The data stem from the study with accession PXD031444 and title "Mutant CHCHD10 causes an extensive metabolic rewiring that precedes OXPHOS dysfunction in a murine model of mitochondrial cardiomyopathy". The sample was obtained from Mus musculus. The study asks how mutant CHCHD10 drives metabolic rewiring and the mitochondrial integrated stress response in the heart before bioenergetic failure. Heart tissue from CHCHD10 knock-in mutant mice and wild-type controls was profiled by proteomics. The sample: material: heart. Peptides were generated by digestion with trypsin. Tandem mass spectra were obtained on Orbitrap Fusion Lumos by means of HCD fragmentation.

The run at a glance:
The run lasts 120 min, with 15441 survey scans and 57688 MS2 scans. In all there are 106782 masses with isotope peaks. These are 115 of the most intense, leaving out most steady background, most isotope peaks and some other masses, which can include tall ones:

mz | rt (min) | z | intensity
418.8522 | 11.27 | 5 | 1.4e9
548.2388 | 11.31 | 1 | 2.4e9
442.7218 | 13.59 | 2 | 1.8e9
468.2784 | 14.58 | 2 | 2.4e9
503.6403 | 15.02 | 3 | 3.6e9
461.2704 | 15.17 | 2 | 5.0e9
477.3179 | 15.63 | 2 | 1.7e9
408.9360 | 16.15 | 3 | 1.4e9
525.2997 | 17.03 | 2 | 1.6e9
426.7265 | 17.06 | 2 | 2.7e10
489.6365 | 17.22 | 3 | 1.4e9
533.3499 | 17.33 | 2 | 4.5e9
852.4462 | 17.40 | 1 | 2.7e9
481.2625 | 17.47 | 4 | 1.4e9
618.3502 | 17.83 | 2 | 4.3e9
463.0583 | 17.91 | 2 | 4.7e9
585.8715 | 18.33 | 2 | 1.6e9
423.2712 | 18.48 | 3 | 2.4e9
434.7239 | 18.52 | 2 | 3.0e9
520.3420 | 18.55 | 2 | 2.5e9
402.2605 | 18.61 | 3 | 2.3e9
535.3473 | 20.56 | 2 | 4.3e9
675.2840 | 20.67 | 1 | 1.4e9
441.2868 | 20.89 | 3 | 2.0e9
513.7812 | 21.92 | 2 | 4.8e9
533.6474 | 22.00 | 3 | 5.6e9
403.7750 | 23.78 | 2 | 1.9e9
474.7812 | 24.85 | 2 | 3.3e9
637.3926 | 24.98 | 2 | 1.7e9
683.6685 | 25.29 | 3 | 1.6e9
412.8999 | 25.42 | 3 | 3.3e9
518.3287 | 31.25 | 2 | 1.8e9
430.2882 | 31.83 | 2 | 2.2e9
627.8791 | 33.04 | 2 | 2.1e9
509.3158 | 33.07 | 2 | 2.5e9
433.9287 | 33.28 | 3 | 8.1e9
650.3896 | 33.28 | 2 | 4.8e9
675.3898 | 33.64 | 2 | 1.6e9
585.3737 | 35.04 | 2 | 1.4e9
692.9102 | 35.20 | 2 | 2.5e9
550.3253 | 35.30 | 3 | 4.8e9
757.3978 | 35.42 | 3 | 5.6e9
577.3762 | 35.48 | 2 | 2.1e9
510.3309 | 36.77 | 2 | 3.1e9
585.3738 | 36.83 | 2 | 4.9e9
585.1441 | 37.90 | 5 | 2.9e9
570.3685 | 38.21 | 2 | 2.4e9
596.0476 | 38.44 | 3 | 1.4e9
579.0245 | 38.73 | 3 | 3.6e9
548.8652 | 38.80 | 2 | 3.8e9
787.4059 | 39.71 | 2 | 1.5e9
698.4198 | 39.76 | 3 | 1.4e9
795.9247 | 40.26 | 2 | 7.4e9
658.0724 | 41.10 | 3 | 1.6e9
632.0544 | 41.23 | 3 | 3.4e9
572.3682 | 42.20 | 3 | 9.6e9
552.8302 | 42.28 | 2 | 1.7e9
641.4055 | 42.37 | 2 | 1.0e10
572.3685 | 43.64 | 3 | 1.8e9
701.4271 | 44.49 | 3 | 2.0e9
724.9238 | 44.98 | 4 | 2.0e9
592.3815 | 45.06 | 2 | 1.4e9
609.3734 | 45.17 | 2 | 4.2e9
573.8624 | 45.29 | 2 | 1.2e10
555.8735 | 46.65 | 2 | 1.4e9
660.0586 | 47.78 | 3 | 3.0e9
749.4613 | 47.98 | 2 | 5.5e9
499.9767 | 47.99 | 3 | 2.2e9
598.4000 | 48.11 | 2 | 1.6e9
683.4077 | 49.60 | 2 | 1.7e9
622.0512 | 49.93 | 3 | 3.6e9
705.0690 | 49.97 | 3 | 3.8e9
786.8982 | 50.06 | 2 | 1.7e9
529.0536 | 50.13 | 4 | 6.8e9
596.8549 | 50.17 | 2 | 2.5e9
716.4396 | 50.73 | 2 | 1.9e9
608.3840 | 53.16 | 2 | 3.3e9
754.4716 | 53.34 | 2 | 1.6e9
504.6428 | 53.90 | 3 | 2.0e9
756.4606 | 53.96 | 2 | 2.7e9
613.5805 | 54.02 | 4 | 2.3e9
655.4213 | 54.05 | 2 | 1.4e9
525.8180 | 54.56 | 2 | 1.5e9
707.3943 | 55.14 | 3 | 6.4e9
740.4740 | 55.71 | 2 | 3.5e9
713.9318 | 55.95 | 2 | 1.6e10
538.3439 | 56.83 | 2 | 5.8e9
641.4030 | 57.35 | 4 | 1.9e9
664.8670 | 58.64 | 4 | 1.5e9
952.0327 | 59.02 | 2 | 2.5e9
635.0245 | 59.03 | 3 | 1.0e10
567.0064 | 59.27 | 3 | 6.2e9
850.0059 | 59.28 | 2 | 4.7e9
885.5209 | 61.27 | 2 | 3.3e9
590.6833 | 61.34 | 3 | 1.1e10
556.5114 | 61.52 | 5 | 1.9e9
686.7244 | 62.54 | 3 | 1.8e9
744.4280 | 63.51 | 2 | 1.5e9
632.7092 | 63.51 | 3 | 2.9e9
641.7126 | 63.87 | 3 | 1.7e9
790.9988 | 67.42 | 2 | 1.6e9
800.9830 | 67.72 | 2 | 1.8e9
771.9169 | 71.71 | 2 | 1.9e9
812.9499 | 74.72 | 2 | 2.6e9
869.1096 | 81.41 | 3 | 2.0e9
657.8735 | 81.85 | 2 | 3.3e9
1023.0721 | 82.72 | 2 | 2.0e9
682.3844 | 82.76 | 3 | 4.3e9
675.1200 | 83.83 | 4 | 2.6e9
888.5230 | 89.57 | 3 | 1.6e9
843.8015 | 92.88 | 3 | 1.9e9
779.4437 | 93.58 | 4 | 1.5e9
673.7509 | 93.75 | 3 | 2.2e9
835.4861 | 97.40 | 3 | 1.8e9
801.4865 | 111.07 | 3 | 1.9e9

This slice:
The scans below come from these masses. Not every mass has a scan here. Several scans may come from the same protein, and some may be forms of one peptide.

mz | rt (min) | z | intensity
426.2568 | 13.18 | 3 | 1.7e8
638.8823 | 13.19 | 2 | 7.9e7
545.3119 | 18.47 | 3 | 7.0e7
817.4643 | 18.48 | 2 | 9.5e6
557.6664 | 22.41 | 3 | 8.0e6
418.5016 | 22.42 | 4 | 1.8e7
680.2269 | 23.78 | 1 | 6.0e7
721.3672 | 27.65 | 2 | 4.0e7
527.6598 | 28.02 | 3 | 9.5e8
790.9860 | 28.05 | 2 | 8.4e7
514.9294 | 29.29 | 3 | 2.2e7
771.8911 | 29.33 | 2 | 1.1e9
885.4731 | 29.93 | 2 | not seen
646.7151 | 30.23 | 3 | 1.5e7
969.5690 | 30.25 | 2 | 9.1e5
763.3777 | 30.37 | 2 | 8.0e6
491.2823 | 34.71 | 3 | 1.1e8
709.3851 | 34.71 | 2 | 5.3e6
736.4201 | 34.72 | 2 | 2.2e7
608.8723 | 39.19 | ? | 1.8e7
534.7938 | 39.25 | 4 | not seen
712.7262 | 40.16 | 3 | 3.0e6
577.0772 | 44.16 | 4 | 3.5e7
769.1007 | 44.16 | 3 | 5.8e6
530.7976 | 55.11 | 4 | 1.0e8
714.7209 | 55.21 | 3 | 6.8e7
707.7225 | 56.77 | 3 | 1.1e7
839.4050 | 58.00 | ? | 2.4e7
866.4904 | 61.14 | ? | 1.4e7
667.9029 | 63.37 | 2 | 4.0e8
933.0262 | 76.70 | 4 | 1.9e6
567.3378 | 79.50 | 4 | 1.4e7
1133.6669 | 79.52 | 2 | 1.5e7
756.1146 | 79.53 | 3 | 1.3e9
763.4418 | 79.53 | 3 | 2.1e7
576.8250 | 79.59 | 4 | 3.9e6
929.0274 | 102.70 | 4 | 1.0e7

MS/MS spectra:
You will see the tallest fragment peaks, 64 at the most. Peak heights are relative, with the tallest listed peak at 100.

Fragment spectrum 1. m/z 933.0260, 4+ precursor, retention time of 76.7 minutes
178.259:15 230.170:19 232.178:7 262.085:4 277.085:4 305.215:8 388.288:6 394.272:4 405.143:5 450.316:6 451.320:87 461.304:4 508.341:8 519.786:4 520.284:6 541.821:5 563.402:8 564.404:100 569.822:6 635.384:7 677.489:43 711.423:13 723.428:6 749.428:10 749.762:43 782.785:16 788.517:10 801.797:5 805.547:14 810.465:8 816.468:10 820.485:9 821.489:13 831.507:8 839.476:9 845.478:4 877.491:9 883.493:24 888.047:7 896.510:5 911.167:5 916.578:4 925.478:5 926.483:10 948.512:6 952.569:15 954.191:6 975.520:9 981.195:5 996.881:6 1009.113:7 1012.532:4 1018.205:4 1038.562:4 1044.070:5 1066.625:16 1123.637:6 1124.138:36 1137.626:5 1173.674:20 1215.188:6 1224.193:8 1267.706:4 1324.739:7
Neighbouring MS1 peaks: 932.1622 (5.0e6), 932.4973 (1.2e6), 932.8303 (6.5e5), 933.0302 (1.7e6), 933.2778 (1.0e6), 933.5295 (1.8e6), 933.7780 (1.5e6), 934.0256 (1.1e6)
Putative peptide: [TMTpro]-EK[TMTpro]SEFK[TMTpro]LELDDVTSNM[Oxidation]EQIIK[TMTpro]
Estimated confidence: 0.99
From: Myosin-6 (Myh6, Q02566) (or a close relative)
Peak assignments: 262.085 is int(NM[Oxidation]) | 277.085 is int(M[Oxidation]E) | 305.215 is intact tag | 405.143 is int(M[Oxidation]EQ) | 451.320 is y1 | 541.821 is b4²⁺ | 564.404 is y2 | 635.384 is b8³⁺ | 677.489 is y3 | 711.423 is b10³⁺ | 749.762 is b11³⁺ | 782.785 is b12³⁺ | 788.517 is y4-NH3 | 805.547 is y4 | 816.468 is b13³⁺ | 831.507 is b6²⁺ | 845.478 is b14³⁺ | 883.493 is b15³⁺ | 888.047 is b7²⁺ | 916.578 is y5-H2O | 952.569 is b8²⁺ | 975.520 is b17³⁺ | 1009.113 is b9²⁺ | 1018.205 is b18³⁺ | 1066.625 is b10²⁺ | 1124.138 is b11²⁺ | 1173.674 is b12²⁺ | 1215.188 is b13-H2O²⁺ | 1224.193 is b13²⁺ | 1267.706 is b14²⁺ | 1324.739 is b15²⁺

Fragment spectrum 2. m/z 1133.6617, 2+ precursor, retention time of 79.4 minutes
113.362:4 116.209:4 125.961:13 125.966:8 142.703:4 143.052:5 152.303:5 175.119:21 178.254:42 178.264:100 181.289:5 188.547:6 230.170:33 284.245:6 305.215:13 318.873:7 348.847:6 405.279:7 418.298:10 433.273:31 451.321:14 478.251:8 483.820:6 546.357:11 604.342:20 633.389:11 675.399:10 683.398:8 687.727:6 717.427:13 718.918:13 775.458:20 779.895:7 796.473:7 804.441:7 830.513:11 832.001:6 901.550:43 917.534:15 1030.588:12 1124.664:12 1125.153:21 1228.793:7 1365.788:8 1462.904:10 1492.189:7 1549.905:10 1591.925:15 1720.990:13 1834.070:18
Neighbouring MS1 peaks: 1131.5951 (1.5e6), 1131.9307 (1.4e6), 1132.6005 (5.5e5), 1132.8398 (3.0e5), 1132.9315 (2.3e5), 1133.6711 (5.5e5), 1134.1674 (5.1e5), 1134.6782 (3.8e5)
Putative peptide: [TMTpro]-QLEEK[TMTpro]EALISQLTR
Estimated confidence: 0.90
From: Myosin-6 (Myh6, Q02566)
Peak assignments: 175.119 is y1 | 305.215 is intact tag | 405.279 is a1 | 433.273 is b1 | 546.357 is b2 | 604.342 is y5 | 633.389 is int(K[TMTpro]EA) | 675.399 is b3 | 717.427 is y6 | 718.918 is b7²⁺ | 775.458 is b8²⁺ | 796.473 is y11²⁺ | 804.441 is b4 | 830.513 is y7 | 832.001 is b9²⁺ | 901.550 is y8 | 917.534 is y13²⁺ | 1030.588 is y9 | 1124.664 is parent-H2O²⁺ | 1125.153 is parent-NH3²⁺ | 1365.788 is b6 | 1462.904 is y10 | 1549.905 is b8 | 1591.925 is y11 | 1720.990 is y12 | 1834.070 is y13

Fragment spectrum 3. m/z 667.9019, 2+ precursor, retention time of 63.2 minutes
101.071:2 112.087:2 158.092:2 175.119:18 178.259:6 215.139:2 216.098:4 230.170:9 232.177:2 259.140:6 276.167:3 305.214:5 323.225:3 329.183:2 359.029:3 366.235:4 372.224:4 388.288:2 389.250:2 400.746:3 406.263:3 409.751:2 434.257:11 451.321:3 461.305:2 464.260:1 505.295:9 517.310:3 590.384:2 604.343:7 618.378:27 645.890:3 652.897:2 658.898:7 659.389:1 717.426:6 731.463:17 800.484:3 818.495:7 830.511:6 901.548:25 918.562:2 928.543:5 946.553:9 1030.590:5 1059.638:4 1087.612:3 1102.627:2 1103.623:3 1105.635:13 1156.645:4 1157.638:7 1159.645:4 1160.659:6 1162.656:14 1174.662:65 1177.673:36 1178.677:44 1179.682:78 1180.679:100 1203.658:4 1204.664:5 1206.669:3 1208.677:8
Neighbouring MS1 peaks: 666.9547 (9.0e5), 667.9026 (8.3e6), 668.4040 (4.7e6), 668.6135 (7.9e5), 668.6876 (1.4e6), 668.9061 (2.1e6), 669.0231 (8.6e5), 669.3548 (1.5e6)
Against scan 2, this peptide measures about 931.52 Da lighter. The peaks in common include that scan's y1, y5, y6, y7 and y8. Shifted by that mass: scan 2's b6 to 434.257 (b1 here), b8 to 618.378 (b3 here).
Putative peptide: [TMTpro]-EALISQLTR
Estimated confidence: 0.99
From: Myosin-6 (Myh6, Q02566) (or a close relative)
Peak assignments: 101.071 is immonium Q | 112.087 is immonium R-NH3 | 158.092 is y1-NH3 | 175.119 is y1 | 259.140 is y2-NH3 | 276.167 is y2 | 305.214 is intact tag | 329.183 is int(ISQ) | 372.224 is y3-NH3 | 389.250 is y3 | 406.263 is a1 | 434.257 is b1 | 505.295 is b2 | 517.310 is y4 | 590.384 is a3 | 604.343 is y5 | 618.378 is b3 | 658.898 is parent-H2O²⁺ | 659.389 is parent-NH3²⁺ | 717.426 is y6 | 731.463 is b4 | 800.484 is b5-H2O | 818.495 is b5 | 830.511 is y7 | 901.548 is y8 | 918.562 is a6 | 928.543 is b6-H2O | 946.553 is b6 | 1059.638 is b7

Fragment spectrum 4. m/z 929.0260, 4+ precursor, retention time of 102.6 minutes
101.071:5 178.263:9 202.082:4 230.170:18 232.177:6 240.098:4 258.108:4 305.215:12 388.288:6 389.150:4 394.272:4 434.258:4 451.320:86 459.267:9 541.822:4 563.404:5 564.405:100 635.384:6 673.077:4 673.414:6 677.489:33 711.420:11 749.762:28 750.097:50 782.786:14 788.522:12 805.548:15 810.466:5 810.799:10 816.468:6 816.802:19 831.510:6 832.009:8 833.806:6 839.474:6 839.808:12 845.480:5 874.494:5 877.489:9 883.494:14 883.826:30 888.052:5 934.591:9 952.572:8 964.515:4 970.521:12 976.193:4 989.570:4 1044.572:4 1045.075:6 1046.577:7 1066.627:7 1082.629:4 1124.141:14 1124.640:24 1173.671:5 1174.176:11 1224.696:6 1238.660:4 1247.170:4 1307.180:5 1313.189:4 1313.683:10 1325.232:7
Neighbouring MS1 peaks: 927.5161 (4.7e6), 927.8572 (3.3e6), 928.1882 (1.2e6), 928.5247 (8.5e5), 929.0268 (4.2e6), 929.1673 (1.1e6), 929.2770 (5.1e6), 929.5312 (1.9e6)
Compared with scan 1, this peptide measures about 16.00 Da lighter. Shared peaks include that scan's b12³⁺, b13³⁺, b14³⁺, b15³⁺, y1, y2, y3 and y4.
Putative peptide: [TMTpro]-EK[TMTpro]SEFK[TMTpro]LELDDVTSNMEQIIK[TMTpro]
Estimated confidence: 0.99
From: Myosin-6 (Myh6, Q02566) (or a close relative)
Peak assignments: 101.071 is immonium Q | 202.082 is int(SN) | 240.098 is int(EQ-H2O) | 258.108 is int(EQ) | 305.215 is intact tag | 389.150 is int(MEQ) | 434.258 is b1 | 451.320 is y1 | 541.822 is b4²⁺ | 564.405 is y2 | 635.384 is b8³⁺ | 673.077 is b9³⁺ | 673.414 is b9³⁺ M+1 | 677.489 is y3 | 711.420 is b10³⁺ | 749.762 is b11³⁺ | 750.097 is b11³⁺ M+1 | 782.786 is b12³⁺ | 788.522 is y4-NH3 | 805.548 is y4 | 816.468 is b13³⁺ | 831.510 is b6²⁺ | 832.009 is b6²⁺ M+1 | 845.480 is b14³⁺ | 883.494 is b15³⁺ | 883.826 is b15³⁺ M+1 | 888.052 is b7²⁺ | 934.591 is y5 | 952.572 is b8²⁺ | 1066.627 is b10²⁺ | 1082.629 is b4 | 1124.141 is b11²⁺ | 1124.640 is b11²⁺ M+1 | 1173.671 is b12²⁺ | 1174.176 is b12²⁺ M+1

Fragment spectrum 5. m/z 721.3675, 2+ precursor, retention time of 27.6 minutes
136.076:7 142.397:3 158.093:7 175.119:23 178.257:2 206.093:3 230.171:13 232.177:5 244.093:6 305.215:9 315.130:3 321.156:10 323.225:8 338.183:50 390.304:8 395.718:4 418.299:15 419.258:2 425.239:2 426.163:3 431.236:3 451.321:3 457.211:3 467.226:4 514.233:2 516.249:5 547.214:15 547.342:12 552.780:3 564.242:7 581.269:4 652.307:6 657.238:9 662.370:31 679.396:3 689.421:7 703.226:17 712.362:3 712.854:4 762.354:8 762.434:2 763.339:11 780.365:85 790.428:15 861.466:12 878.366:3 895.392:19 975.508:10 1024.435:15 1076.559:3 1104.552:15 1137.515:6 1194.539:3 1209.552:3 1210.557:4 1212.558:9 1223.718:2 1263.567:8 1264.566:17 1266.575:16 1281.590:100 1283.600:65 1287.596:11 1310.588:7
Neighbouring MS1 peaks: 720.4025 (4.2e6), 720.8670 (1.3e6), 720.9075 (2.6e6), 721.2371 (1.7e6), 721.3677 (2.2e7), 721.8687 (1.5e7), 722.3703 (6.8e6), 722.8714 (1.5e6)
Putative peptide: [TMTpro]-LEDQANEYR
Estimated confidence: 0.99
From: Myosin-6 (Myh6, Q02566)
Peak assignments: 136.076 is immonium Y | 158.093 is y1-NH3 | 175.119 is y1 | 244.093 is int(DQ) | 305.215 is intact tag | 315.130 is int(DQA) | 321.156 is y2-NH3 | 338.183 is y2 | 390.304 is a1 | 418.299 is b1 | 467.226 is y3 | 547.342 is b2 | 564.242 is y4-NH3 | 581.269 is y4 | 652.307 is y5 | 662.370 is b3 | 712.362 is parent-H2O²⁺ | 712.854 is parent-NH3²⁺ | 762.354 is y6-H2O | 762.434 is a4 | 763.339 is y6-NH3 | 780.365 is y6 | 790.428 is b4 | 861.466 is b5 | 878.366 is y7-NH3 | 895.392 is y7 | 975.508 is b6 | 1024.435 is y8 | 1076.559 is a7 | 1104.552 is b7

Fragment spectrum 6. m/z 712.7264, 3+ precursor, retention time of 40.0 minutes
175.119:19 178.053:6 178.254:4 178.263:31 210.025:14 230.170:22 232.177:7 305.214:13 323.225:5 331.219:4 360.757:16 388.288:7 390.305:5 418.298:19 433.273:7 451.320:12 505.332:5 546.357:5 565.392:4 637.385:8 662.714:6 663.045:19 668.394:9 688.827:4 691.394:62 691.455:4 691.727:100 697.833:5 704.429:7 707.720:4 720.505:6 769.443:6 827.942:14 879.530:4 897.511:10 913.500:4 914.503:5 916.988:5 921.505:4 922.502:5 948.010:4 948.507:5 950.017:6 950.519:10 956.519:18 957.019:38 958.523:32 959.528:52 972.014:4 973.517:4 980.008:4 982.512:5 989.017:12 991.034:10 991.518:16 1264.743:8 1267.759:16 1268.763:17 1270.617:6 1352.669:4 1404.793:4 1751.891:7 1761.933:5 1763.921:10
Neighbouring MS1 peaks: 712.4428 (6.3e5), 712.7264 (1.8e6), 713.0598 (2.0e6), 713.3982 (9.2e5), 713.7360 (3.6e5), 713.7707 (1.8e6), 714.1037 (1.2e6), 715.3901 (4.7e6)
Putative peptide: [TMTpro]-LSYTQQM[Oxidation]EDLK[TMTpro]R
Estimated confidence: 0.90
From: Myosin-6 (Myh6, Q02566)
Peak assignments: 175.119 is y1 | 305.214 is intact tag | 360.757 is y3²⁺ | 390.305 is a1 | 418.298 is b1 | 505.332 is b2 | 668.394 is b3 | 691.394 is parent-CH4SO³⁺ | 691.727 is parent-CH4SO³⁺ M+1 | 720.505 is y3 | 769.443 is b4 | 1352.669 is b9-CH4SO

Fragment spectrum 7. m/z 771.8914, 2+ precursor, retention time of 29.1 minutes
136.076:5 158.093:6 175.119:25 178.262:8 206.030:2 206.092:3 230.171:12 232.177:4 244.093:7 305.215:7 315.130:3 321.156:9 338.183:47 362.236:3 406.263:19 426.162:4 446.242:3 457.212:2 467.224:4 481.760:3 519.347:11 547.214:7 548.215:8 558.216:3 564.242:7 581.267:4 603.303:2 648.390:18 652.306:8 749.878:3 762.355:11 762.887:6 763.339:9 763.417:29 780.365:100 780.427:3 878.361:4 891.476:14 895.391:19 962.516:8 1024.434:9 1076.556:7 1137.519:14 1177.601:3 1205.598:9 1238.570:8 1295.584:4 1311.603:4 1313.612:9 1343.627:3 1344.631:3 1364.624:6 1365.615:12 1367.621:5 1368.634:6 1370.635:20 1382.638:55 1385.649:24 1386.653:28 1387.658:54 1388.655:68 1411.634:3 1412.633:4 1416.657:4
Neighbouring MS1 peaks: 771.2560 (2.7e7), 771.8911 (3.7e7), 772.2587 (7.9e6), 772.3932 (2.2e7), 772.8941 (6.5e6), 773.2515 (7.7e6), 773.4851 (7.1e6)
Relative to scan 5, this peptide measures about 101.05 Da heavier. The peaks in common include scan 5's y1, y2, y3, y4, y5, y6, y7 and y8. Moved by the same mass: that scan's b1 to 519.347 (b2 here), b2 to 648.390 (b3 here), b3 to 763.417 (b4 here), b4 to 891.476 (b5 here), b5 to 962.516 (b6 here).
Putative peptide: [TMTpro]-TLEDQANEYR
Estimated confidence: 0.99
From: Myosin-6 (Myh6, Q02566)
Peak assignments: 136.076 is immonium Y | 158.093 is y1-NH3 | 175.119 is y1 | 244.093 is int(DQ) | 305.215 is intact tag | 315.130 is int(DQA) | 321.156 is y2-NH3 | 338.183 is y2 | 406.263 is b1 | 467.224 is y3 | 519.347 is b2 | 564.242 is y4-NH3 | 581.267 is y4 | 648.390 is b3 | 652.306 is y5 | 762.355 is y6-H2O | 762.887 is parent-H2O²⁺ | 763.339 is y6-NH3 | 763.417 is b4 | 780.365 is y6 | 878.361 is y7-NH3 | 891.476 is b5 | 895.391 is y7 | 962.516 is b6 | 1024.434 is y8 | 1076.556 is b7 | 1137.519 is y9 | 1177.601 is a8 | 1205.598 is b8

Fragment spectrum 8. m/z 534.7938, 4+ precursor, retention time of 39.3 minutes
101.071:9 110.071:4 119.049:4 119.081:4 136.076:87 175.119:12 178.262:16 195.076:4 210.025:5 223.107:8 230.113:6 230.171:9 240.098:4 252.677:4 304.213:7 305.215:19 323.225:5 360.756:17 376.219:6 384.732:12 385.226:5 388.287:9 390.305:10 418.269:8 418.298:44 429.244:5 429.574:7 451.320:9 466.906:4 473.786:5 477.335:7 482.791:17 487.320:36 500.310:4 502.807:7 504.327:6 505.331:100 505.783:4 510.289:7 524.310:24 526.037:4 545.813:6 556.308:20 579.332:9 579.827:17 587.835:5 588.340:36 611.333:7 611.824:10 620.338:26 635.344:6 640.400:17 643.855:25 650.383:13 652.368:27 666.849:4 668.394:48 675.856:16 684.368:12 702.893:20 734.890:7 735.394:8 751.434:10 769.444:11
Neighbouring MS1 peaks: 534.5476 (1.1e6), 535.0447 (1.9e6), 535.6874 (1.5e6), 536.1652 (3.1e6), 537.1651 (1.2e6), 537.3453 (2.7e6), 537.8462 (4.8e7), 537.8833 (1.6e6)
Same neutral mass as scan 6, in a different charge state. Shared peaks include scan 6's b1, b2, b3, b4, y1 and y3²⁺.
Putative peptide: [TMTpro]-LSYTQQM[Oxidation]EDLK[TMTpro]R
Estimated confidence: 0.90
From: Myosin-6 (Myh6, Q02566)
Peak assignments: 101.071 is immonium Q | 136.076 is immonium Y | 175.119 is y1 | 230.113 is int(TQ) | 304.213 is y2²⁺ | 305.215 is intact tag | 360.756 is y3²⁺ | 390.305 is a1 | 418.269 is y4²⁺ | 418.298 is b1 | 473.786 is y5-H2O²⁺ | 477.335 is a2 | 482.791 is y5²⁺ | 487.320 is b2-H2O | 505.331 is b2 | 524.310 is y6-CH4SO²⁺ | 556.308 is y6²⁺ | 588.340 is y7-CH4SO²⁺ | 611.333 is y7-H2O²⁺ | 611.824 is y7-NH3²⁺ | 620.338 is y7²⁺ | 640.400 is a3 | 650.383 is b3-H2O | 652.368 is y8-CH4SO²⁺ | 668.394 is b3 | 675.856 is y8-NH3²⁺ | 684.368 is y8²⁺ | 702.893 is y9-CH4SO²⁺ | 734.890 is y9²⁺ | 735.394 is y9²⁺ M+1 | 751.434 is b4-H2O | 769.444 is b4

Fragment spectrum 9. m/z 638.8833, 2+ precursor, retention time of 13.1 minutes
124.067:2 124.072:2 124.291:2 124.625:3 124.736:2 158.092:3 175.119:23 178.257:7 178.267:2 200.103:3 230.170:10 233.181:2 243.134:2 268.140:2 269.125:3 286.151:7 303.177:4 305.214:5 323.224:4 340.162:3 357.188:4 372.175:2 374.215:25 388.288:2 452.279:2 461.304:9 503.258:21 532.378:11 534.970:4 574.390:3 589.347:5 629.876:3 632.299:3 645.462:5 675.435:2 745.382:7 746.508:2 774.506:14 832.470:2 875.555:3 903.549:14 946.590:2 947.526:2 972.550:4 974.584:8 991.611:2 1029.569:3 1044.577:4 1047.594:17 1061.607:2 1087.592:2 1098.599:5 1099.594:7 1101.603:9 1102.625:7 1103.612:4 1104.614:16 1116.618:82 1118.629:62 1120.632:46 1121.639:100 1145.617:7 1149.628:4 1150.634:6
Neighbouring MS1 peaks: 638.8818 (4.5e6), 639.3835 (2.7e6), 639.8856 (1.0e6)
Putative peptide: VK[TMTpro]LEEAQR
Estimated confidence: 0.99
From: Myosin-6 (Myh6, Q02566)
Peak assignments: 158.092 is y1-NH3 | 175.119 is y1 | 286.151 is y2-NH3 | 303.177 is y2 | 305.214 is intact tag | 357.188 is y3-NH3 | 372.175 is int(LEE) | 374.215 is y3 | 452.279 is b5²⁺ | 503.258 is y4 | 532.378 is b2 | 589.347 is y7²⁺ | 629.876 is parent-H2O²⁺ | 632.299 is y5 | 645.462 is b3 | 675.435 is int(K[TMTpro]LE) | 745.382 is y6 | 746.508 is a4 | 774.506 is b4 | 875.555 is a5 | 903.549 is b5 | 946.590 is a6 | 974.584 is b6

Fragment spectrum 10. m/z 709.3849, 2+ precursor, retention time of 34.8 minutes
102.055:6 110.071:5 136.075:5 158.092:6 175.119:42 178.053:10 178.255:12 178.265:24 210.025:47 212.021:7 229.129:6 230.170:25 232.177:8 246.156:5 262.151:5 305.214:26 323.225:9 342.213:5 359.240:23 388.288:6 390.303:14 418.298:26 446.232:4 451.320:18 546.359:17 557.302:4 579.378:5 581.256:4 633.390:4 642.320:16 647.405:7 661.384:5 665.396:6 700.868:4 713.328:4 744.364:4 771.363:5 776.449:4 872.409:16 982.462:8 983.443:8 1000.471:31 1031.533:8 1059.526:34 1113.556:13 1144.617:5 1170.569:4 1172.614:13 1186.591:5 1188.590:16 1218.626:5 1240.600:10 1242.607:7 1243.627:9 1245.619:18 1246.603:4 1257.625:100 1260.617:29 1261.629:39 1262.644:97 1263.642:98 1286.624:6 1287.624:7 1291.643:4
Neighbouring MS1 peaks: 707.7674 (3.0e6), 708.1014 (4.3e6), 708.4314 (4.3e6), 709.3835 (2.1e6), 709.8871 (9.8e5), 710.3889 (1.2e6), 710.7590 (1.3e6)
Putative peptide: [TMTpro]-LQTEN[Ammonia-loss]GELAR
Estimated confidence: 0.70
Lower-ranked matches: something else, 0.30
From: Myosin-6 (Myh6, Q02566), if the peptide is right
Peak assignments: 102.055 is immonium E | 158.092 is y1-NH3 | 175.119 is y1 | 229.129 is y2-NH3 | 246.156 is y2 | 305.214 is intact tag | 342.213 is y3-NH3 | 359.240 is y3 | 390.303 is a1 | 418.298 is b1 | 546.359 is b2 | 642.320 is y6 | 647.405 is b3 | 700.868 is parent-NH3²⁺ | 771.363 is y7 | 776.449 is b4 | 872.409 is y8 | 982.462 is y9-H2O | 983.443 is y9-NH3 | 1000.471 is y9 | 1031.533 is a7 | 1059.526 is b7 | 1144.617 is a8 | 1172.614 is b8

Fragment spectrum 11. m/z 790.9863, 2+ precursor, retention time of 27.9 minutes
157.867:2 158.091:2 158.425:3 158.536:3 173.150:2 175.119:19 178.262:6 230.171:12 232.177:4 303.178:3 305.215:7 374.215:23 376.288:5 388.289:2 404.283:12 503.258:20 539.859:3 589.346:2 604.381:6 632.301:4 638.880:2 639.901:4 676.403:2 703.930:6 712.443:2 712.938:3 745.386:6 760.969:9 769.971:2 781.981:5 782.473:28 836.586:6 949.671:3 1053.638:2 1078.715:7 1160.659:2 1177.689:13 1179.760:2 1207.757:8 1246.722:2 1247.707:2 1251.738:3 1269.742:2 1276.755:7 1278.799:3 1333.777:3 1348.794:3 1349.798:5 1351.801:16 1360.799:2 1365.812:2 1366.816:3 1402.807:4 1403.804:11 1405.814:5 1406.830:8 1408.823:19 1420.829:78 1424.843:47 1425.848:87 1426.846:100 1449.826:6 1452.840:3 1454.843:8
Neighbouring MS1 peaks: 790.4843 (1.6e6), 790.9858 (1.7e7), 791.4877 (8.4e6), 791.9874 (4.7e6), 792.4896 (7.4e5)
Against scan 9, the neutral mass is about 304.21 Da heavier. The peaks in common include scan 9's y1, y2, y3, y4, y5, y6 and y7²⁺. Shifted by that mass, divided by the ion's charge: scan 9's b2 to 836.586, b3 to 949.671, b4 to 1078.715, b5 to 1207.757, b5²⁺ to 604.381.
Putative peptide: [TMTpro]-VK[TMTpro]LEEAQR
Estimated confidence: 0.99
From: Myosin-6 (Myh6, Q02566)
Peak assignments: 158.091 is y1-NH3 | 175.119 is y1 | 303.178 is y2 | 305.215 is intact tag | 374.215 is y3 | 376.288 is a1 | 404.283 is b1 | 503.258 is y4 | 539.859 is b4²⁺ | 589.346 is y7²⁺ | 604.381 is b5²⁺ | 632.301 is y5 | 639.901 is b6²⁺ | 703.930 is b7²⁺ | 745.386 is y6 | 781.981 is parent-H2O²⁺ | 782.473 is parent-NH3²⁺ | 836.586 is b2 | 949.671 is b3 | 1078.715 is b4 | 1160.659 is y7-NH3 | 1177.689 is y7 | 1179.760 is a5 | 1207.757 is b5 | 1278.799 is b6

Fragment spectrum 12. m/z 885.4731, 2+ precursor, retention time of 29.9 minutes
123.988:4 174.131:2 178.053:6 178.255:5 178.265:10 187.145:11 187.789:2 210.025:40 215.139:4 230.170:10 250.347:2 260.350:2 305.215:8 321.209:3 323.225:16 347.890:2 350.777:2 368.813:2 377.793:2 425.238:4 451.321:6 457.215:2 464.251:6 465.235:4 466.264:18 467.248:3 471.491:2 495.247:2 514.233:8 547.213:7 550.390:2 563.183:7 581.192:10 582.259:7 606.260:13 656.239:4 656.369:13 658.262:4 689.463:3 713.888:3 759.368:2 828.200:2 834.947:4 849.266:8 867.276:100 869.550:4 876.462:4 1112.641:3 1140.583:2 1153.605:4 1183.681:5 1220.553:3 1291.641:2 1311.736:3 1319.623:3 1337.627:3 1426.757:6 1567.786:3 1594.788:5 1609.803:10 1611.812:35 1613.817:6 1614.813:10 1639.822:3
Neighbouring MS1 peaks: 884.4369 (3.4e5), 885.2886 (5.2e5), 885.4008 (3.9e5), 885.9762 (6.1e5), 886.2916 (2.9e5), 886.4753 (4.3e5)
Putative peptide: TLEDQANEYRVK[TMTpro]
Estimated confidence: 0.99
From: Myosin-6 (Myh6, Q02566)
Peak assignments: 187.145 is a2 | 215.139 is b2 | 305.215 is intact tag | 451.321 is y1 | 550.390 is y2 | 656.369 is y8²⁺ | 689.463 is y3-NH3 | 713.888 is y9²⁺ | 834.947 is y11²⁺ | 869.550 is y4 | 876.462 is parent-H2O²⁺ | 1112.641 is y6 | 1183.681 is y7 | 1220.553 is b10 | 1311.736 is y8 | 1319.623 is b11 | 1426.757 is y9

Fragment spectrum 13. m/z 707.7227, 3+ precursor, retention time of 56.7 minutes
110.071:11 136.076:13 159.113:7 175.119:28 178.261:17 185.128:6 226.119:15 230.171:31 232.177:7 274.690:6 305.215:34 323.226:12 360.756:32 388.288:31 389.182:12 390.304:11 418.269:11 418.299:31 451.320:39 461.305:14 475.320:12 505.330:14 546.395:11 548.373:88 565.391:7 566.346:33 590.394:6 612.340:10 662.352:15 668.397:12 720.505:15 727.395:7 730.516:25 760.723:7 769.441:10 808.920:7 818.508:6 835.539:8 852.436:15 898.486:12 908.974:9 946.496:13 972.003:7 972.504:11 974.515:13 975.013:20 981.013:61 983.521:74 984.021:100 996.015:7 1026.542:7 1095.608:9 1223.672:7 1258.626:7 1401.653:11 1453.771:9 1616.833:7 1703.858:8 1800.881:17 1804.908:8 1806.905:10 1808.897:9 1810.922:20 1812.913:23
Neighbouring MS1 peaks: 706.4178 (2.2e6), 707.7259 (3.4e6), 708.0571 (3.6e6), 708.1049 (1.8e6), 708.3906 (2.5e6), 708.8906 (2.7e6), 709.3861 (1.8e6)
Against scan 8, the neutral mass is about 15.00 Da lighter. Recurring here: scan 8's b1, b2, b3, b4, y1, y3²⁺ and y4²⁺.
Putative peptide: [TMTpro]-LSYTQ[Deamidated]QMEDLK[TMTpro]R
Estimated confidence: 0.99
From: Myosin-6 (Myh6, Q02566)
Peak assignments: 136.076 is immonium Y | 175.119 is y1 | 305.215 is intact tag | 360.756 is y3²⁺ | 390.304 is a1 | 418.269 is y4²⁺ | 418.299 is b1 | 505.330 is b2 | 590.394 is y2-NH3 | 612.340 is y7²⁺ | 668.397 is b3 | 720.505 is y3 | 769.441 is b4 | 808.920 is y10²⁺ | 818.508 is y4-NH3 | 835.539 is y4 | 852.436 is y11²⁺ | 898.486 is b5 | 1026.542 is b6 | 1095.608 is y6 | 1223.672 is y7 | 1401.653 is b9 | 1453.771 is y9 | 1616.833 is y10 | 1703.858 is y11

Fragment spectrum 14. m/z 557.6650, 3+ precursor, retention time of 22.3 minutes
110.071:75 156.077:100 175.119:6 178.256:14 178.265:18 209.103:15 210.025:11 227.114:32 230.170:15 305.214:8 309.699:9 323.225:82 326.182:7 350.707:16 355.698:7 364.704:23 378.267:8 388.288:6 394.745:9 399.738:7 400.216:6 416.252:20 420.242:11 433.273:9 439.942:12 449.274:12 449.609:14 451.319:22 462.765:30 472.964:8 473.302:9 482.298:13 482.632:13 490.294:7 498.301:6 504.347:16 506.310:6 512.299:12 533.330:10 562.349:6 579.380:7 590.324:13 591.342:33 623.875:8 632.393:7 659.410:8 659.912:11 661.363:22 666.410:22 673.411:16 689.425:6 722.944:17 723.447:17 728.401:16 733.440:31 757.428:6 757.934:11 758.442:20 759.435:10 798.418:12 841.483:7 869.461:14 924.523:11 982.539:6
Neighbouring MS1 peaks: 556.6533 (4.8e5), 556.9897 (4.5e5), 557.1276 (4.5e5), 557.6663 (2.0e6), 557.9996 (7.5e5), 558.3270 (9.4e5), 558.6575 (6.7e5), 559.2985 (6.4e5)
Putative peptide: AK[TMTpro]NALAHALQSSR
Estimated confidence: 0.85
Lower-ranked matches: something else, 0.15
From: Myosin-6 (Myh6, Q02566) (or a close relative)
Peak assignments: 110.071 is immonium H | 175.119 is y1 | 305.214 is intact tag | 309.699 is b3²⁺ | 504.347 is b2 | 590.324 is y5 | 661.363 is y6 | 689.425 is b4 | 798.418 is y7 | 869.461 is y8 | 982.539 is y9

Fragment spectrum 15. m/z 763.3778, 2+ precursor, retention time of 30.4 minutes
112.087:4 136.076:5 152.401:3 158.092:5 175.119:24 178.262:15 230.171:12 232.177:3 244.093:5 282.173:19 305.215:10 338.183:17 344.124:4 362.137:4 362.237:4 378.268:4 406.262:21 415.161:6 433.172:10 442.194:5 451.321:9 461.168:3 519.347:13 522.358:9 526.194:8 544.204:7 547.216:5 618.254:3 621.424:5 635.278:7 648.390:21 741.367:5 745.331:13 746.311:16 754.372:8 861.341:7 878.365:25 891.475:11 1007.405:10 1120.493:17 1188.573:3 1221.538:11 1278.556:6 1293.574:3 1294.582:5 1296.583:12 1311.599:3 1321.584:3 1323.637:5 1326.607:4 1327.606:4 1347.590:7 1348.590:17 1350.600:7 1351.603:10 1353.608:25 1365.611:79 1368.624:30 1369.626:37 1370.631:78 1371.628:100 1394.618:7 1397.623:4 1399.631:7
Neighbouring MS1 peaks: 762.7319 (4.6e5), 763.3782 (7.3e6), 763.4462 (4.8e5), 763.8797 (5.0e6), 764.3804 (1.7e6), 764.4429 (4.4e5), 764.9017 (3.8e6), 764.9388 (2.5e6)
Relative to scan 7, the neutral mass is about 17.03 Da lighter. Recurring here: that scan's b1, b2, b3, b5, y1 and y2. Shifted by that mass: scan 7's b8 to 1188.573, y5 to 635.278, y7 to 878.365, y8 to 1007.405, y9 to 1120.493.
Putative peptide: [TMTpro]-TLEDQAN[Ammonia-loss]EYR
Estimated confidence: 0.70
Lower-ranked matches: something else, 0.30
From: Myosin-6 (Myh6, Q02566), if the peptide is right
Peak assignments: 112.087 is immonium R-NH3 | 136.076 is immonium Y | 158.092 is y1-NH3 | 175.119 is y1 | 305.215 is intact tag | 338.183 is y2 | 378.268 is a1 | 406.262 is b1 | 461.168 is int(AN[Ammonia-loss]EY) | 519.347 is b2 | 547.216 is y4-NH3 | 618.254 is y5-NH3 | 635.278 is y5 | 648.390 is b3 | 745.331 is y6-H2O | 746.311 is y6-NH3 | 754.372 is parent-H2O²⁺ | 861.341 is y7-NH3 | 878.365 is y7 | 891.475 is b5 | 1007.405 is y8 | 1120.493 is y9 | 1188.573 is b8

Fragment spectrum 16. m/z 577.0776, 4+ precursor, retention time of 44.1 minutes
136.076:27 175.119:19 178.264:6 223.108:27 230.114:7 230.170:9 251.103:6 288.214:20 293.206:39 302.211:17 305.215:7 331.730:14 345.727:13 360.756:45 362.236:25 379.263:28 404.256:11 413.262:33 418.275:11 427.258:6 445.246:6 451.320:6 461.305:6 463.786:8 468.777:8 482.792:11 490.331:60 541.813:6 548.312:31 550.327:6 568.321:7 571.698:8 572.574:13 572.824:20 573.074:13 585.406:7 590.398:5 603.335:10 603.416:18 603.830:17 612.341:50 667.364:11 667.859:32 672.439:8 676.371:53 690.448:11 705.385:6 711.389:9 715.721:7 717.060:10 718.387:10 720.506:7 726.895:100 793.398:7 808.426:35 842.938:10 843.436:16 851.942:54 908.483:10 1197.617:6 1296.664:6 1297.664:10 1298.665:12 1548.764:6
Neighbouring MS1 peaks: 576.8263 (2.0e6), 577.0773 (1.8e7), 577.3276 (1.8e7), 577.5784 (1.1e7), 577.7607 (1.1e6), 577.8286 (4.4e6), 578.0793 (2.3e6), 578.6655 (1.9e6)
Compared with scan 6, this peptide measures about 169.12 Da heavier. Recurring here: that scan's y1, y3 and y3²⁺.
Putative peptide: GK[TMTpro]LSYTQQMEDLK[TMTpro]R
Estimated confidence: 0.99
From: Myosin-6 (Myh6, Q02566)
Peak assignments: 136.076 is immonium Y | 175.119 is y1 | 223.108 is int(SY-CO) | 230.114 is int(TQ) | 251.103 is int(SY) | 293.206 is b3-H2O²⁺ | 302.211 is b3²⁺ | 305.215 is intact tag | 345.727 is b4²⁺ | 360.756 is y3²⁺ | 418.275 is y4²⁺ | 427.258 is b5²⁺ | 468.777 is b6-H2O²⁺ | 482.792 is y5²⁺ | 490.331 is b2 | 541.813 is b7²⁺ | 548.312 is y6²⁺ | 572.574 is parent-H2O⁴⁺ | 572.824 is parent-NH3⁴⁺ | 573.074 is parent-NH3⁴⁺ M+1 | 585.406 is b3-H2O | 590.398 is y2-NH3 | 603.335 is y7-H2O²⁺ | 603.416 is b3 | 603.830 is y7-NH3²⁺ | 612.341 is y7²⁺ | 667.364 is y8-H2O²⁺ | 667.859 is y8-NH3²⁺ | 672.439 is b4-H2O | 676.371 is y8²⁺ | 690.448 is b4 | 718.387 is y9-NH3²⁺ | 720.506 is y3 | 726.895 is y9²⁺ | 793.398 is b11²⁺ | 808.426 is y10²⁺ | 842.938 is y11-H2O²⁺ | 843.436 is y11-NH3²⁺ | 851.942 is y11²⁺ | 908.483 is y12²⁺

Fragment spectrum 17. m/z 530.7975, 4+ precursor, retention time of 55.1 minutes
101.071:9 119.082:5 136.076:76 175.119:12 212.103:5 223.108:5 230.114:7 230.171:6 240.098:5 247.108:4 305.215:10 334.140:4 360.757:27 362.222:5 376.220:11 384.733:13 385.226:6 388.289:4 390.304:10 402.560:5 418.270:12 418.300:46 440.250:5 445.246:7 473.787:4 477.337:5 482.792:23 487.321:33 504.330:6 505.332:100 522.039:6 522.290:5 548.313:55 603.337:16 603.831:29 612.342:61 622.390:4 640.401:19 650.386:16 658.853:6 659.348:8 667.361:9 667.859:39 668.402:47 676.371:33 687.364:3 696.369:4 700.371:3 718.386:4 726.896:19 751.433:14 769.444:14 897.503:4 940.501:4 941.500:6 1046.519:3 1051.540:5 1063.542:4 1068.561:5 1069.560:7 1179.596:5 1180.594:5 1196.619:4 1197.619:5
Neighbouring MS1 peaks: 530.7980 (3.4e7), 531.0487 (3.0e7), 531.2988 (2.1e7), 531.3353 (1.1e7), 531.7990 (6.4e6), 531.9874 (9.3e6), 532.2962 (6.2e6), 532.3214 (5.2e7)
Against scan 13, the neutral mass is about 0.99 Da lighter. Recurring here: that scan's b1, b2, b3, b4, y1, y3²⁺, y4²⁺ and y7²⁺. Moved by the same mass: scan 13's b5 to 897.503.
Putative peptide: [TMTpro]-LSYTQQMEDLK[TMTpro]R
Estimated confidence: 0.99
From: Myosin-6 (Myh6, Q02566)
Peak assignments: 101.071 is immonium Q | 136.076 is immonium Y | 175.119 is y1 | 212.103 is int(TQ-H2O) | 230.114 is int(TQ) | 305.215 is intact tag | 360.757 is y3²⁺ | 390.304 is a1 | 418.270 is y4²⁺ | 418.300 is b1 | 473.787 is y5-H2O²⁺ | 477.337 is a2 | 482.792 is y5²⁺ | 487.321 is b2-H2O | 505.332 is b2 | 548.313 is y6²⁺ | 603.337 is y7-H2O²⁺ | 603.831 is y7-NH3²⁺ | 612.342 is y7²⁺ | 640.401 is a3 | 650.386 is b3-H2O | 667.361 is y8-H2O²⁺ | 667.859 is y8-NH3²⁺ | 668.402 is b3 | 676.371 is y8²⁺ | 718.386 is y9-NH3²⁺ | 726.896 is y9²⁺ | 751.433 is b4-H2O | 769.444 is b4 | 897.503 is b5

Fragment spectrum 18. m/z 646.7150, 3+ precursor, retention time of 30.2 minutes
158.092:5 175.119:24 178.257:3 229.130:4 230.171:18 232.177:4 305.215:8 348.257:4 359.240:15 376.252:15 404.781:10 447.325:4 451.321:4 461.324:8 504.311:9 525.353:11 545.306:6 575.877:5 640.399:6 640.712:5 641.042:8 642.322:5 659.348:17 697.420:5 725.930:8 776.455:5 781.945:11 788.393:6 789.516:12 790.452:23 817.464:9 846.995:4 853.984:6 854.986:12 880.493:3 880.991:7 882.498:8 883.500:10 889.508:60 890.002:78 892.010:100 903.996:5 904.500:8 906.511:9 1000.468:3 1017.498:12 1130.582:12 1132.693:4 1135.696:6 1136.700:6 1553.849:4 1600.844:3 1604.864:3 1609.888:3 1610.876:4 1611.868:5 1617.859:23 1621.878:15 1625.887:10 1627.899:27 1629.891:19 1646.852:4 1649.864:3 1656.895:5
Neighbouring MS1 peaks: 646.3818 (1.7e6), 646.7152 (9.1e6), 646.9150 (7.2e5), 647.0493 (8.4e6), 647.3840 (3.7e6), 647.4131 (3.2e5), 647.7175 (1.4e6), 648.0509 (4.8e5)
Putative peptide: [TMTpro]-AK[TMTpro]LQTENGELAR
Estimated confidence: 0.99
From: Myosin-6 (Myh6, Q02566)
Peak assignments: 158.092 is y1-NH3 | 175.119 is y1 | 229.130 is y2-NH3 | 305.215 is intact tag | 348.257 is a1 | 359.240 is y3 | 376.252 is b1 | 404.781 is b2²⁺ | 461.324 is b3²⁺ | 525.353 is b4²⁺ | 545.306 is y5 | 575.877 is b5²⁺ | 640.399 is b6²⁺ | 640.712 is parent-H2O³⁺ | 641.042 is parent-NH3³⁺ | 642.322 is y6-NH3 | 659.348 is y6 | 697.420 is b7²⁺ | 725.930 is b8²⁺ | 781.945 is y11²⁺ | 788.393 is y7 | 790.452 is b9²⁺ | 846.995 is b10²⁺ | 1000.468 is y9-NH3 | 1017.498 is y9 | 1130.582 is y10

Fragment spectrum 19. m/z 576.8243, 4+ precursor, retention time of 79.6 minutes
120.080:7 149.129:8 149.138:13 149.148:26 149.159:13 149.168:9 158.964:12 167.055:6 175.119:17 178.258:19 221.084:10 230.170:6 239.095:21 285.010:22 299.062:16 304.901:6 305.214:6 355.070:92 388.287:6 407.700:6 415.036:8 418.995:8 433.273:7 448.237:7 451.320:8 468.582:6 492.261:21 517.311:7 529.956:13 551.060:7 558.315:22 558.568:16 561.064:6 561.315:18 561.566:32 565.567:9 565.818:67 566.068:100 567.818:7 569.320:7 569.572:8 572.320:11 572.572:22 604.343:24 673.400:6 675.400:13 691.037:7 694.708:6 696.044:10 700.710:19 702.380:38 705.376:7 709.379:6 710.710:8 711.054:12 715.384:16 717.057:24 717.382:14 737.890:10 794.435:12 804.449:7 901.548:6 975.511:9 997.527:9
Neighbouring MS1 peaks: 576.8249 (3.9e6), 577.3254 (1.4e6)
Relative to scan 2, this peptide measures about 37.96 Da heavier. Shared peaks include scan 2's b1, b3, b4, y1, y5 and y8. Moved by the same mass, divided by the ion's charge: scan 2's b7²⁺ to 737.890, b8²⁺ to 794.435.
Putative peptide: [TMTpro]-QLEEK[TMTpro]EALISQLTR with a calcium ion in place of two protons (+37.947 Da) (unlocalised)
Estimated confidence: 0.75
Lower-ranked matches: something else, 0.25
From: Myosin-6 (Myh6, Q02566), if the peptide is right
Peak assignments: 175.119 is y1 | 305.214 is intact tag | 433.273 is b1 | 517.311 is y4 | 572.320 is parent-H2O⁴⁺ | 572.572 is parent-NH3⁴⁺ | 604.343 is y5 | 675.400 is b3 | 737.890 is b7²⁺ | 794.435 is b8²⁺ | 804.449 is b4 | 901.548 is y8

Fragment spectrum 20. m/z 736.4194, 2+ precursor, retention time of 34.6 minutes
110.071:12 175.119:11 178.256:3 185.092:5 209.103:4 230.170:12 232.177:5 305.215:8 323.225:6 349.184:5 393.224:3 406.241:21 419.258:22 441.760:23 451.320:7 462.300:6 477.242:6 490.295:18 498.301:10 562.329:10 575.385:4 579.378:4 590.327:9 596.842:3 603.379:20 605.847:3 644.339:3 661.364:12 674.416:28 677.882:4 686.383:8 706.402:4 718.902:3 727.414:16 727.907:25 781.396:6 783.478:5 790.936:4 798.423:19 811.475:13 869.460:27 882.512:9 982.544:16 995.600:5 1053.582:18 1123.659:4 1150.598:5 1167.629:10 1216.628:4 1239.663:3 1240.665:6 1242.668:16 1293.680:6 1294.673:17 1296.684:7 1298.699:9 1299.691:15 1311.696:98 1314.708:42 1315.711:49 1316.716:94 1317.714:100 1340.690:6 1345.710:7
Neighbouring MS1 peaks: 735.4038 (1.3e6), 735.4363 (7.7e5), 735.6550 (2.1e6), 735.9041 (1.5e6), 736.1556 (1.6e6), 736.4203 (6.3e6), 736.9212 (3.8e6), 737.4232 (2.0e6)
Compared with scan 14, the neutral mass is about 199.15 Da lighter. The peaks in common include that scan's y1, y5, y6, y7, y8 and y9.
Putative peptide: [TMTpro]-NALAHALQSSR
Estimated confidence: 0.99
From: Myosin-6 (Myh6, Q02566) (or a close relative)
Peak assignments: 110.071 is immonium H | 175.119 is y1 | 305.215 is intact tag | 349.184 is y3 | 393.224 is int(ALAH) | 406.241 is b5²⁺ | 419.258 is b1 | 441.760 is b6²⁺ | 462.300 is a2 | 477.242 is y4 | 490.295 is b2 | 498.301 is b7²⁺ | 562.329 is b8²⁺ | 575.385 is a3 | 590.327 is y5 | 596.842 is b9-H2O²⁺ | 603.379 is b3 | 605.847 is b9²⁺ | 644.339 is y6-NH3 | 661.364 is y6 | 674.416 is b4 | 727.414 is parent-H2O²⁺ | 727.907 is parent-NH3²⁺ | 781.396 is y7-NH3 | 783.478 is a5 | 798.423 is y7 | 811.475 is b5 | 869.460 is y8 | 882.512 is b6 | 982.544 is y9 | 995.600 is b7 | 1053.582 is y10 | 1123.659 is b8

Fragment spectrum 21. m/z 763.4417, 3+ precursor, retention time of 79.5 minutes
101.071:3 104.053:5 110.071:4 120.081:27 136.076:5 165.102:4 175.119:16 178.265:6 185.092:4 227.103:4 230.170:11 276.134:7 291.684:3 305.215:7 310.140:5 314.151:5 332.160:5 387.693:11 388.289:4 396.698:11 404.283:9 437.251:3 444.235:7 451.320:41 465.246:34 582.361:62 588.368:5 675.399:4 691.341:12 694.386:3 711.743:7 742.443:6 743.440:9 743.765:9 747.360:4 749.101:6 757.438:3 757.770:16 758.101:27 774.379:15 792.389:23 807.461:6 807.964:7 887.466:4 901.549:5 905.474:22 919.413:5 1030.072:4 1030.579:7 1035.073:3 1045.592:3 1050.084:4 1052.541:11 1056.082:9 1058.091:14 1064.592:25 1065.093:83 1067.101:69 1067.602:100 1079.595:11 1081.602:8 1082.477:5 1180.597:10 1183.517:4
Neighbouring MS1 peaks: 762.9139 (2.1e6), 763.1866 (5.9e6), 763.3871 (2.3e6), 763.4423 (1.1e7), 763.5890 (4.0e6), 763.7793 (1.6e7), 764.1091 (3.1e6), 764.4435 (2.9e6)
Putative peptide: [TMTpro]-QLEEK[TMTpro]EALISQLTR and a sodium ion in place of a proton (+21.982 Da), position not fixed by the fragments
Estimated confidence: 0.25
Lower-ranked matches: something else, 0.75
From: Myosin-6 (Myh6, Q02566), if the peptide is right
Peak assignments: 101.071 is immonium Q | 175.119 is y1 | 305.215 is intact tag | 675.399 is b3 | 694.386 is b6²⁺ | 757.438 is parent-H2O³⁺ | 757.770 is parent-NH3³⁺ | 758.101 is parent-NH3³⁺ M+1 | 807.461 is y11²⁺ | 807.964 is y11²⁺ M+1 | 901.549 is y8 | 1030.579 is y9

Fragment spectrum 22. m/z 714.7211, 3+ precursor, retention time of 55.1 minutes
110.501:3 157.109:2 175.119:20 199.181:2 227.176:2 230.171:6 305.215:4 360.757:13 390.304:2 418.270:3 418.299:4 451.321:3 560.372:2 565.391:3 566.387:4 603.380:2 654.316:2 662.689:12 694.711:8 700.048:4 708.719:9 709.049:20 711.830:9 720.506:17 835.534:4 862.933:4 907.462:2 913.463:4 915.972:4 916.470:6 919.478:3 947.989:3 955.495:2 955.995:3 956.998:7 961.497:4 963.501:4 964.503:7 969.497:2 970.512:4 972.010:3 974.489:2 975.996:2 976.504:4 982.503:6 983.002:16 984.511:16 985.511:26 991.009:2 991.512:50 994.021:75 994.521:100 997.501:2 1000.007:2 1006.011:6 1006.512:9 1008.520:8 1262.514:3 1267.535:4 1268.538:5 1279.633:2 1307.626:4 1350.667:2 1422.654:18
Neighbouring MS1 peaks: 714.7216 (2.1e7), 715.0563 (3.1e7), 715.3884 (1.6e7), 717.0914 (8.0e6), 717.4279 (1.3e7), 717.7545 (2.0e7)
Putative peptide: [TMTpro]-LSYTQQMEDLK[TMTpro]R, carrying a sodium ion in place of a proton (+21.982 Da) at an undetermined site
Estimated confidence: 0.25
Lower-ranked matches: something else, 0.75
From: Myosin-6 (Myh6, Q02566), if the peptide is right
Peak assignments: 157.109 is y1-H2O | 175.119 is y1 | 305.215 is intact tag | 360.757 is y3²⁺ | 390.304 is a1 | 418.270 is y4²⁺ | 418.299 is b1 | 708.719 is parent-H2O³⁺ | 709.049 is parent-NH3³⁺ | 720.506 is y3 | 835.534 is y4 | 862.933 is y11²⁺ | 1279.633 is a8 | 1307.626 is b8 | 1422.654 is b9

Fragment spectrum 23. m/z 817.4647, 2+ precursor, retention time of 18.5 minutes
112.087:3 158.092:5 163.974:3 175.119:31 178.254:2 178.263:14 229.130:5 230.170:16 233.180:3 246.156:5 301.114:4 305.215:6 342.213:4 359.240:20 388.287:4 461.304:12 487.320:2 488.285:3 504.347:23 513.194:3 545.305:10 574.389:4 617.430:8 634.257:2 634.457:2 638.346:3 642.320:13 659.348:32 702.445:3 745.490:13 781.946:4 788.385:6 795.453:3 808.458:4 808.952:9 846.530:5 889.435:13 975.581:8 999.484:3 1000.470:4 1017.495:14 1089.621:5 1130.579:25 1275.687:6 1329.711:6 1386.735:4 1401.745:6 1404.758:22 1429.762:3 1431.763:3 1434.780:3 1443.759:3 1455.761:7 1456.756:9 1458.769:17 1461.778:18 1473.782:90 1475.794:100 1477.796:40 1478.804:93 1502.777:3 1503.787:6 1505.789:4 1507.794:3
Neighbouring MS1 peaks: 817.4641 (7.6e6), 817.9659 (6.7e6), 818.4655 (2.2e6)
Relative to scan 18, this peptide measures about 304.21 Da lighter. The peaks in common include scan 18's y1, y3, y5, y6, y7, y9, y10 and y11²⁺. Moved by the same mass, divided by the ion's charge: scan 18's b9²⁺ to 638.346.
Putative peptide: AK[TMTpro]LQTENGELAR
Estimated confidence: 0.99
From: Myosin-6 (Myh6, Q02566)
Peak assignments: 112.087 is immonium R-NH3 | 158.092 is y1-NH3 | 175.119 is y1 | 229.130 is y2-NH3 | 246.156 is y2 | 301.114 is int(ENG) | 305.215 is intact tag | 342.213 is y3-NH3 | 359.240 is y3 | 487.320 is b2-NH3 | 488.285 is y4 | 504.347 is b2 | 545.305 is y5 | 617.430 is b3 | 638.346 is b9²⁺ | 642.320 is y6-NH3 | 659.348 is y6 | 745.490 is b4 | 781.946 is y11²⁺ | 788.385 is y7 | 808.458 is parent-H2O²⁺ | 808.952 is parent-NH3²⁺ | 846.530 is b5 | 889.435 is y8 | 975.581 is b6 | 999.484 is y9-H2O | 1000.470 is y9-NH3 | 1017.495 is y9 | 1089.621 is b7 | 1130.579 is y10 | 1275.687 is b9

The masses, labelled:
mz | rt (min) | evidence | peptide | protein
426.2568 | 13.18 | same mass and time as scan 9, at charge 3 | VK[TMTpro]LEEAQR | Myh6
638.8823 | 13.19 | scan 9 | VK[TMTpro]LEEAQR | Myh6
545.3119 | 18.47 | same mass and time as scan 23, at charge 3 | AK[TMTpro]LQTENGELAR | Myh6
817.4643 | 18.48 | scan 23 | AK[TMTpro]LQTENGELAR | Myh6
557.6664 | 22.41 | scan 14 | AK[TMTpro]NALAHALQSSR | Myh6 (or a close relative)
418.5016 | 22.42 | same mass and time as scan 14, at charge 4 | AK[TMTpro]NALAHALQSSR | Myh6 (or a close relative)
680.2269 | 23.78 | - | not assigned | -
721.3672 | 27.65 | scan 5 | [TMTpro]-LEDQANEYR | Myh6
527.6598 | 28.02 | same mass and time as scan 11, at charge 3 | [TMTpro]-VK[TMTpro]LEEAQR | Myh6
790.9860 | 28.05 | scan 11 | [TMTpro]-VK[TMTpro]LEEAQR | Myh6
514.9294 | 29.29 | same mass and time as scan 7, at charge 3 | [TMTpro]-TLEDQANEYR | Myh6
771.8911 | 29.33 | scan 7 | [TMTpro]-TLEDQANEYR | Myh6
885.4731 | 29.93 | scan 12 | TLEDQANEYRVK[TMTpro] | Myh6
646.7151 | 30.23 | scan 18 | [TMTpro]-AK[TMTpro]LQTENGELAR | Myh6
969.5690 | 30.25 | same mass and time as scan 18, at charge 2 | [TMTpro]-AK[TMTpro]LQTENGELAR | Myh6
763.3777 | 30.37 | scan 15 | [TMTpro]-TLEDQAN[Ammonia-loss]EYR (uncertain) | Myh6, if the peptide is right
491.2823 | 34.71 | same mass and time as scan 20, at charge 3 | [TMTpro]-NALAHALQSSR | Myh6 (or a close relative)
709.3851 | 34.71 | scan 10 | [TMTpro]-LQTEN[Ammonia-loss]GELAR (uncertain) | Myh6, if the peptide is right
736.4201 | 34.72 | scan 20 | [TMTpro]-NALAHALQSSR | Myh6 (or a close relative)
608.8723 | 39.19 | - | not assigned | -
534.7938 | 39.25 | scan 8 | [TMTpro]-LSYTQQM[Oxidation]EDLK[TMTpro]R | Myh6
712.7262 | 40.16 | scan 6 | [TMTpro]-LSYTQQM[Oxidation]EDLK[TMTpro]R | Myh6
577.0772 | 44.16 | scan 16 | GK[TMTpro]LSYTQQMEDLK[TMTpro]R | Myh6
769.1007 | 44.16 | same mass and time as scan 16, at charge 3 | GK[TMTpro]LSYTQQMEDLK[TMTpro]R | Myh6
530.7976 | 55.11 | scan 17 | [TMTpro]-LSYTQQMEDLK[TMTpro]R | Myh6
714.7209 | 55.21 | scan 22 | [TMTpro]-LSYTQQMEDLK[TMTpro]R and a sodium ion in place of a proton (+21.982 Da), position not fixed by the fragments (only a guess) | Myh6, if the peptide is right
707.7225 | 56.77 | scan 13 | [TMTpro]-LSYTQ[Deamidated]QMEDLK[TMTpro]R | Myh6
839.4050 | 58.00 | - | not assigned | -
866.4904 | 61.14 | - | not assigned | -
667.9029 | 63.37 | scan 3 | [TMTpro]-EALISQLTR | Myh6 (or a close relative)
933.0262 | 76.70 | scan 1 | [TMTpro]-EK[TMTpro]SEFK[TMTpro]LELDDVTSNM[Oxidation]EQIIK[TMTpro] | Myh6 (or a close relative)
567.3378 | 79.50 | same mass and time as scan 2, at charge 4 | [TMTpro]-QLEEK[TMTpro]EALISQLTR | Myh6
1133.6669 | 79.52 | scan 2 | [TMTpro]-QLEEK[TMTpro]EALISQLTR | Myh6
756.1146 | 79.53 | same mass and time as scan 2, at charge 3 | [TMTpro]-QLEEK[TMTpro]EALISQLTR | Myh6
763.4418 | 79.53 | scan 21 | [TMTpro]-QLEEK[TMTpro]EALISQLTR and a sodium ion in place of a proton (+21.982 Da), position not fixed by the fragments (only a guess) | Myh6, if the peptide is right
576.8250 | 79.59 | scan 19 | [TMTpro]-QLEEK[TMTpro]EALISQLTR, carrying a calcium ion in place of two protons (+37.947 Da) at an undetermined site (uncertain) | Myh6, if the peptide is right
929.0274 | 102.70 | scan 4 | [TMTpro]-EK[TMTpro]SEFK[TMTpro]LELDDVTSNMEQIIK[TMTpro] | Myh6 (or a close relative)

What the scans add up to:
- Scans 1, 2, 3, 4, 5, 6, 7, 8, 9, 11, 12, 13, 14, 16, 17, 18, 20 and 23: 12 peptides of Myosin-6 (Myh6, Q02566). These scans cover residues 1222-1242, 1253-1270, 1280-1319 and 1327-1339 of its 1938 residues. 4 of the peptides could also come from a close relative. Scans 10, 15, 19, 21 and 22 may belong here too.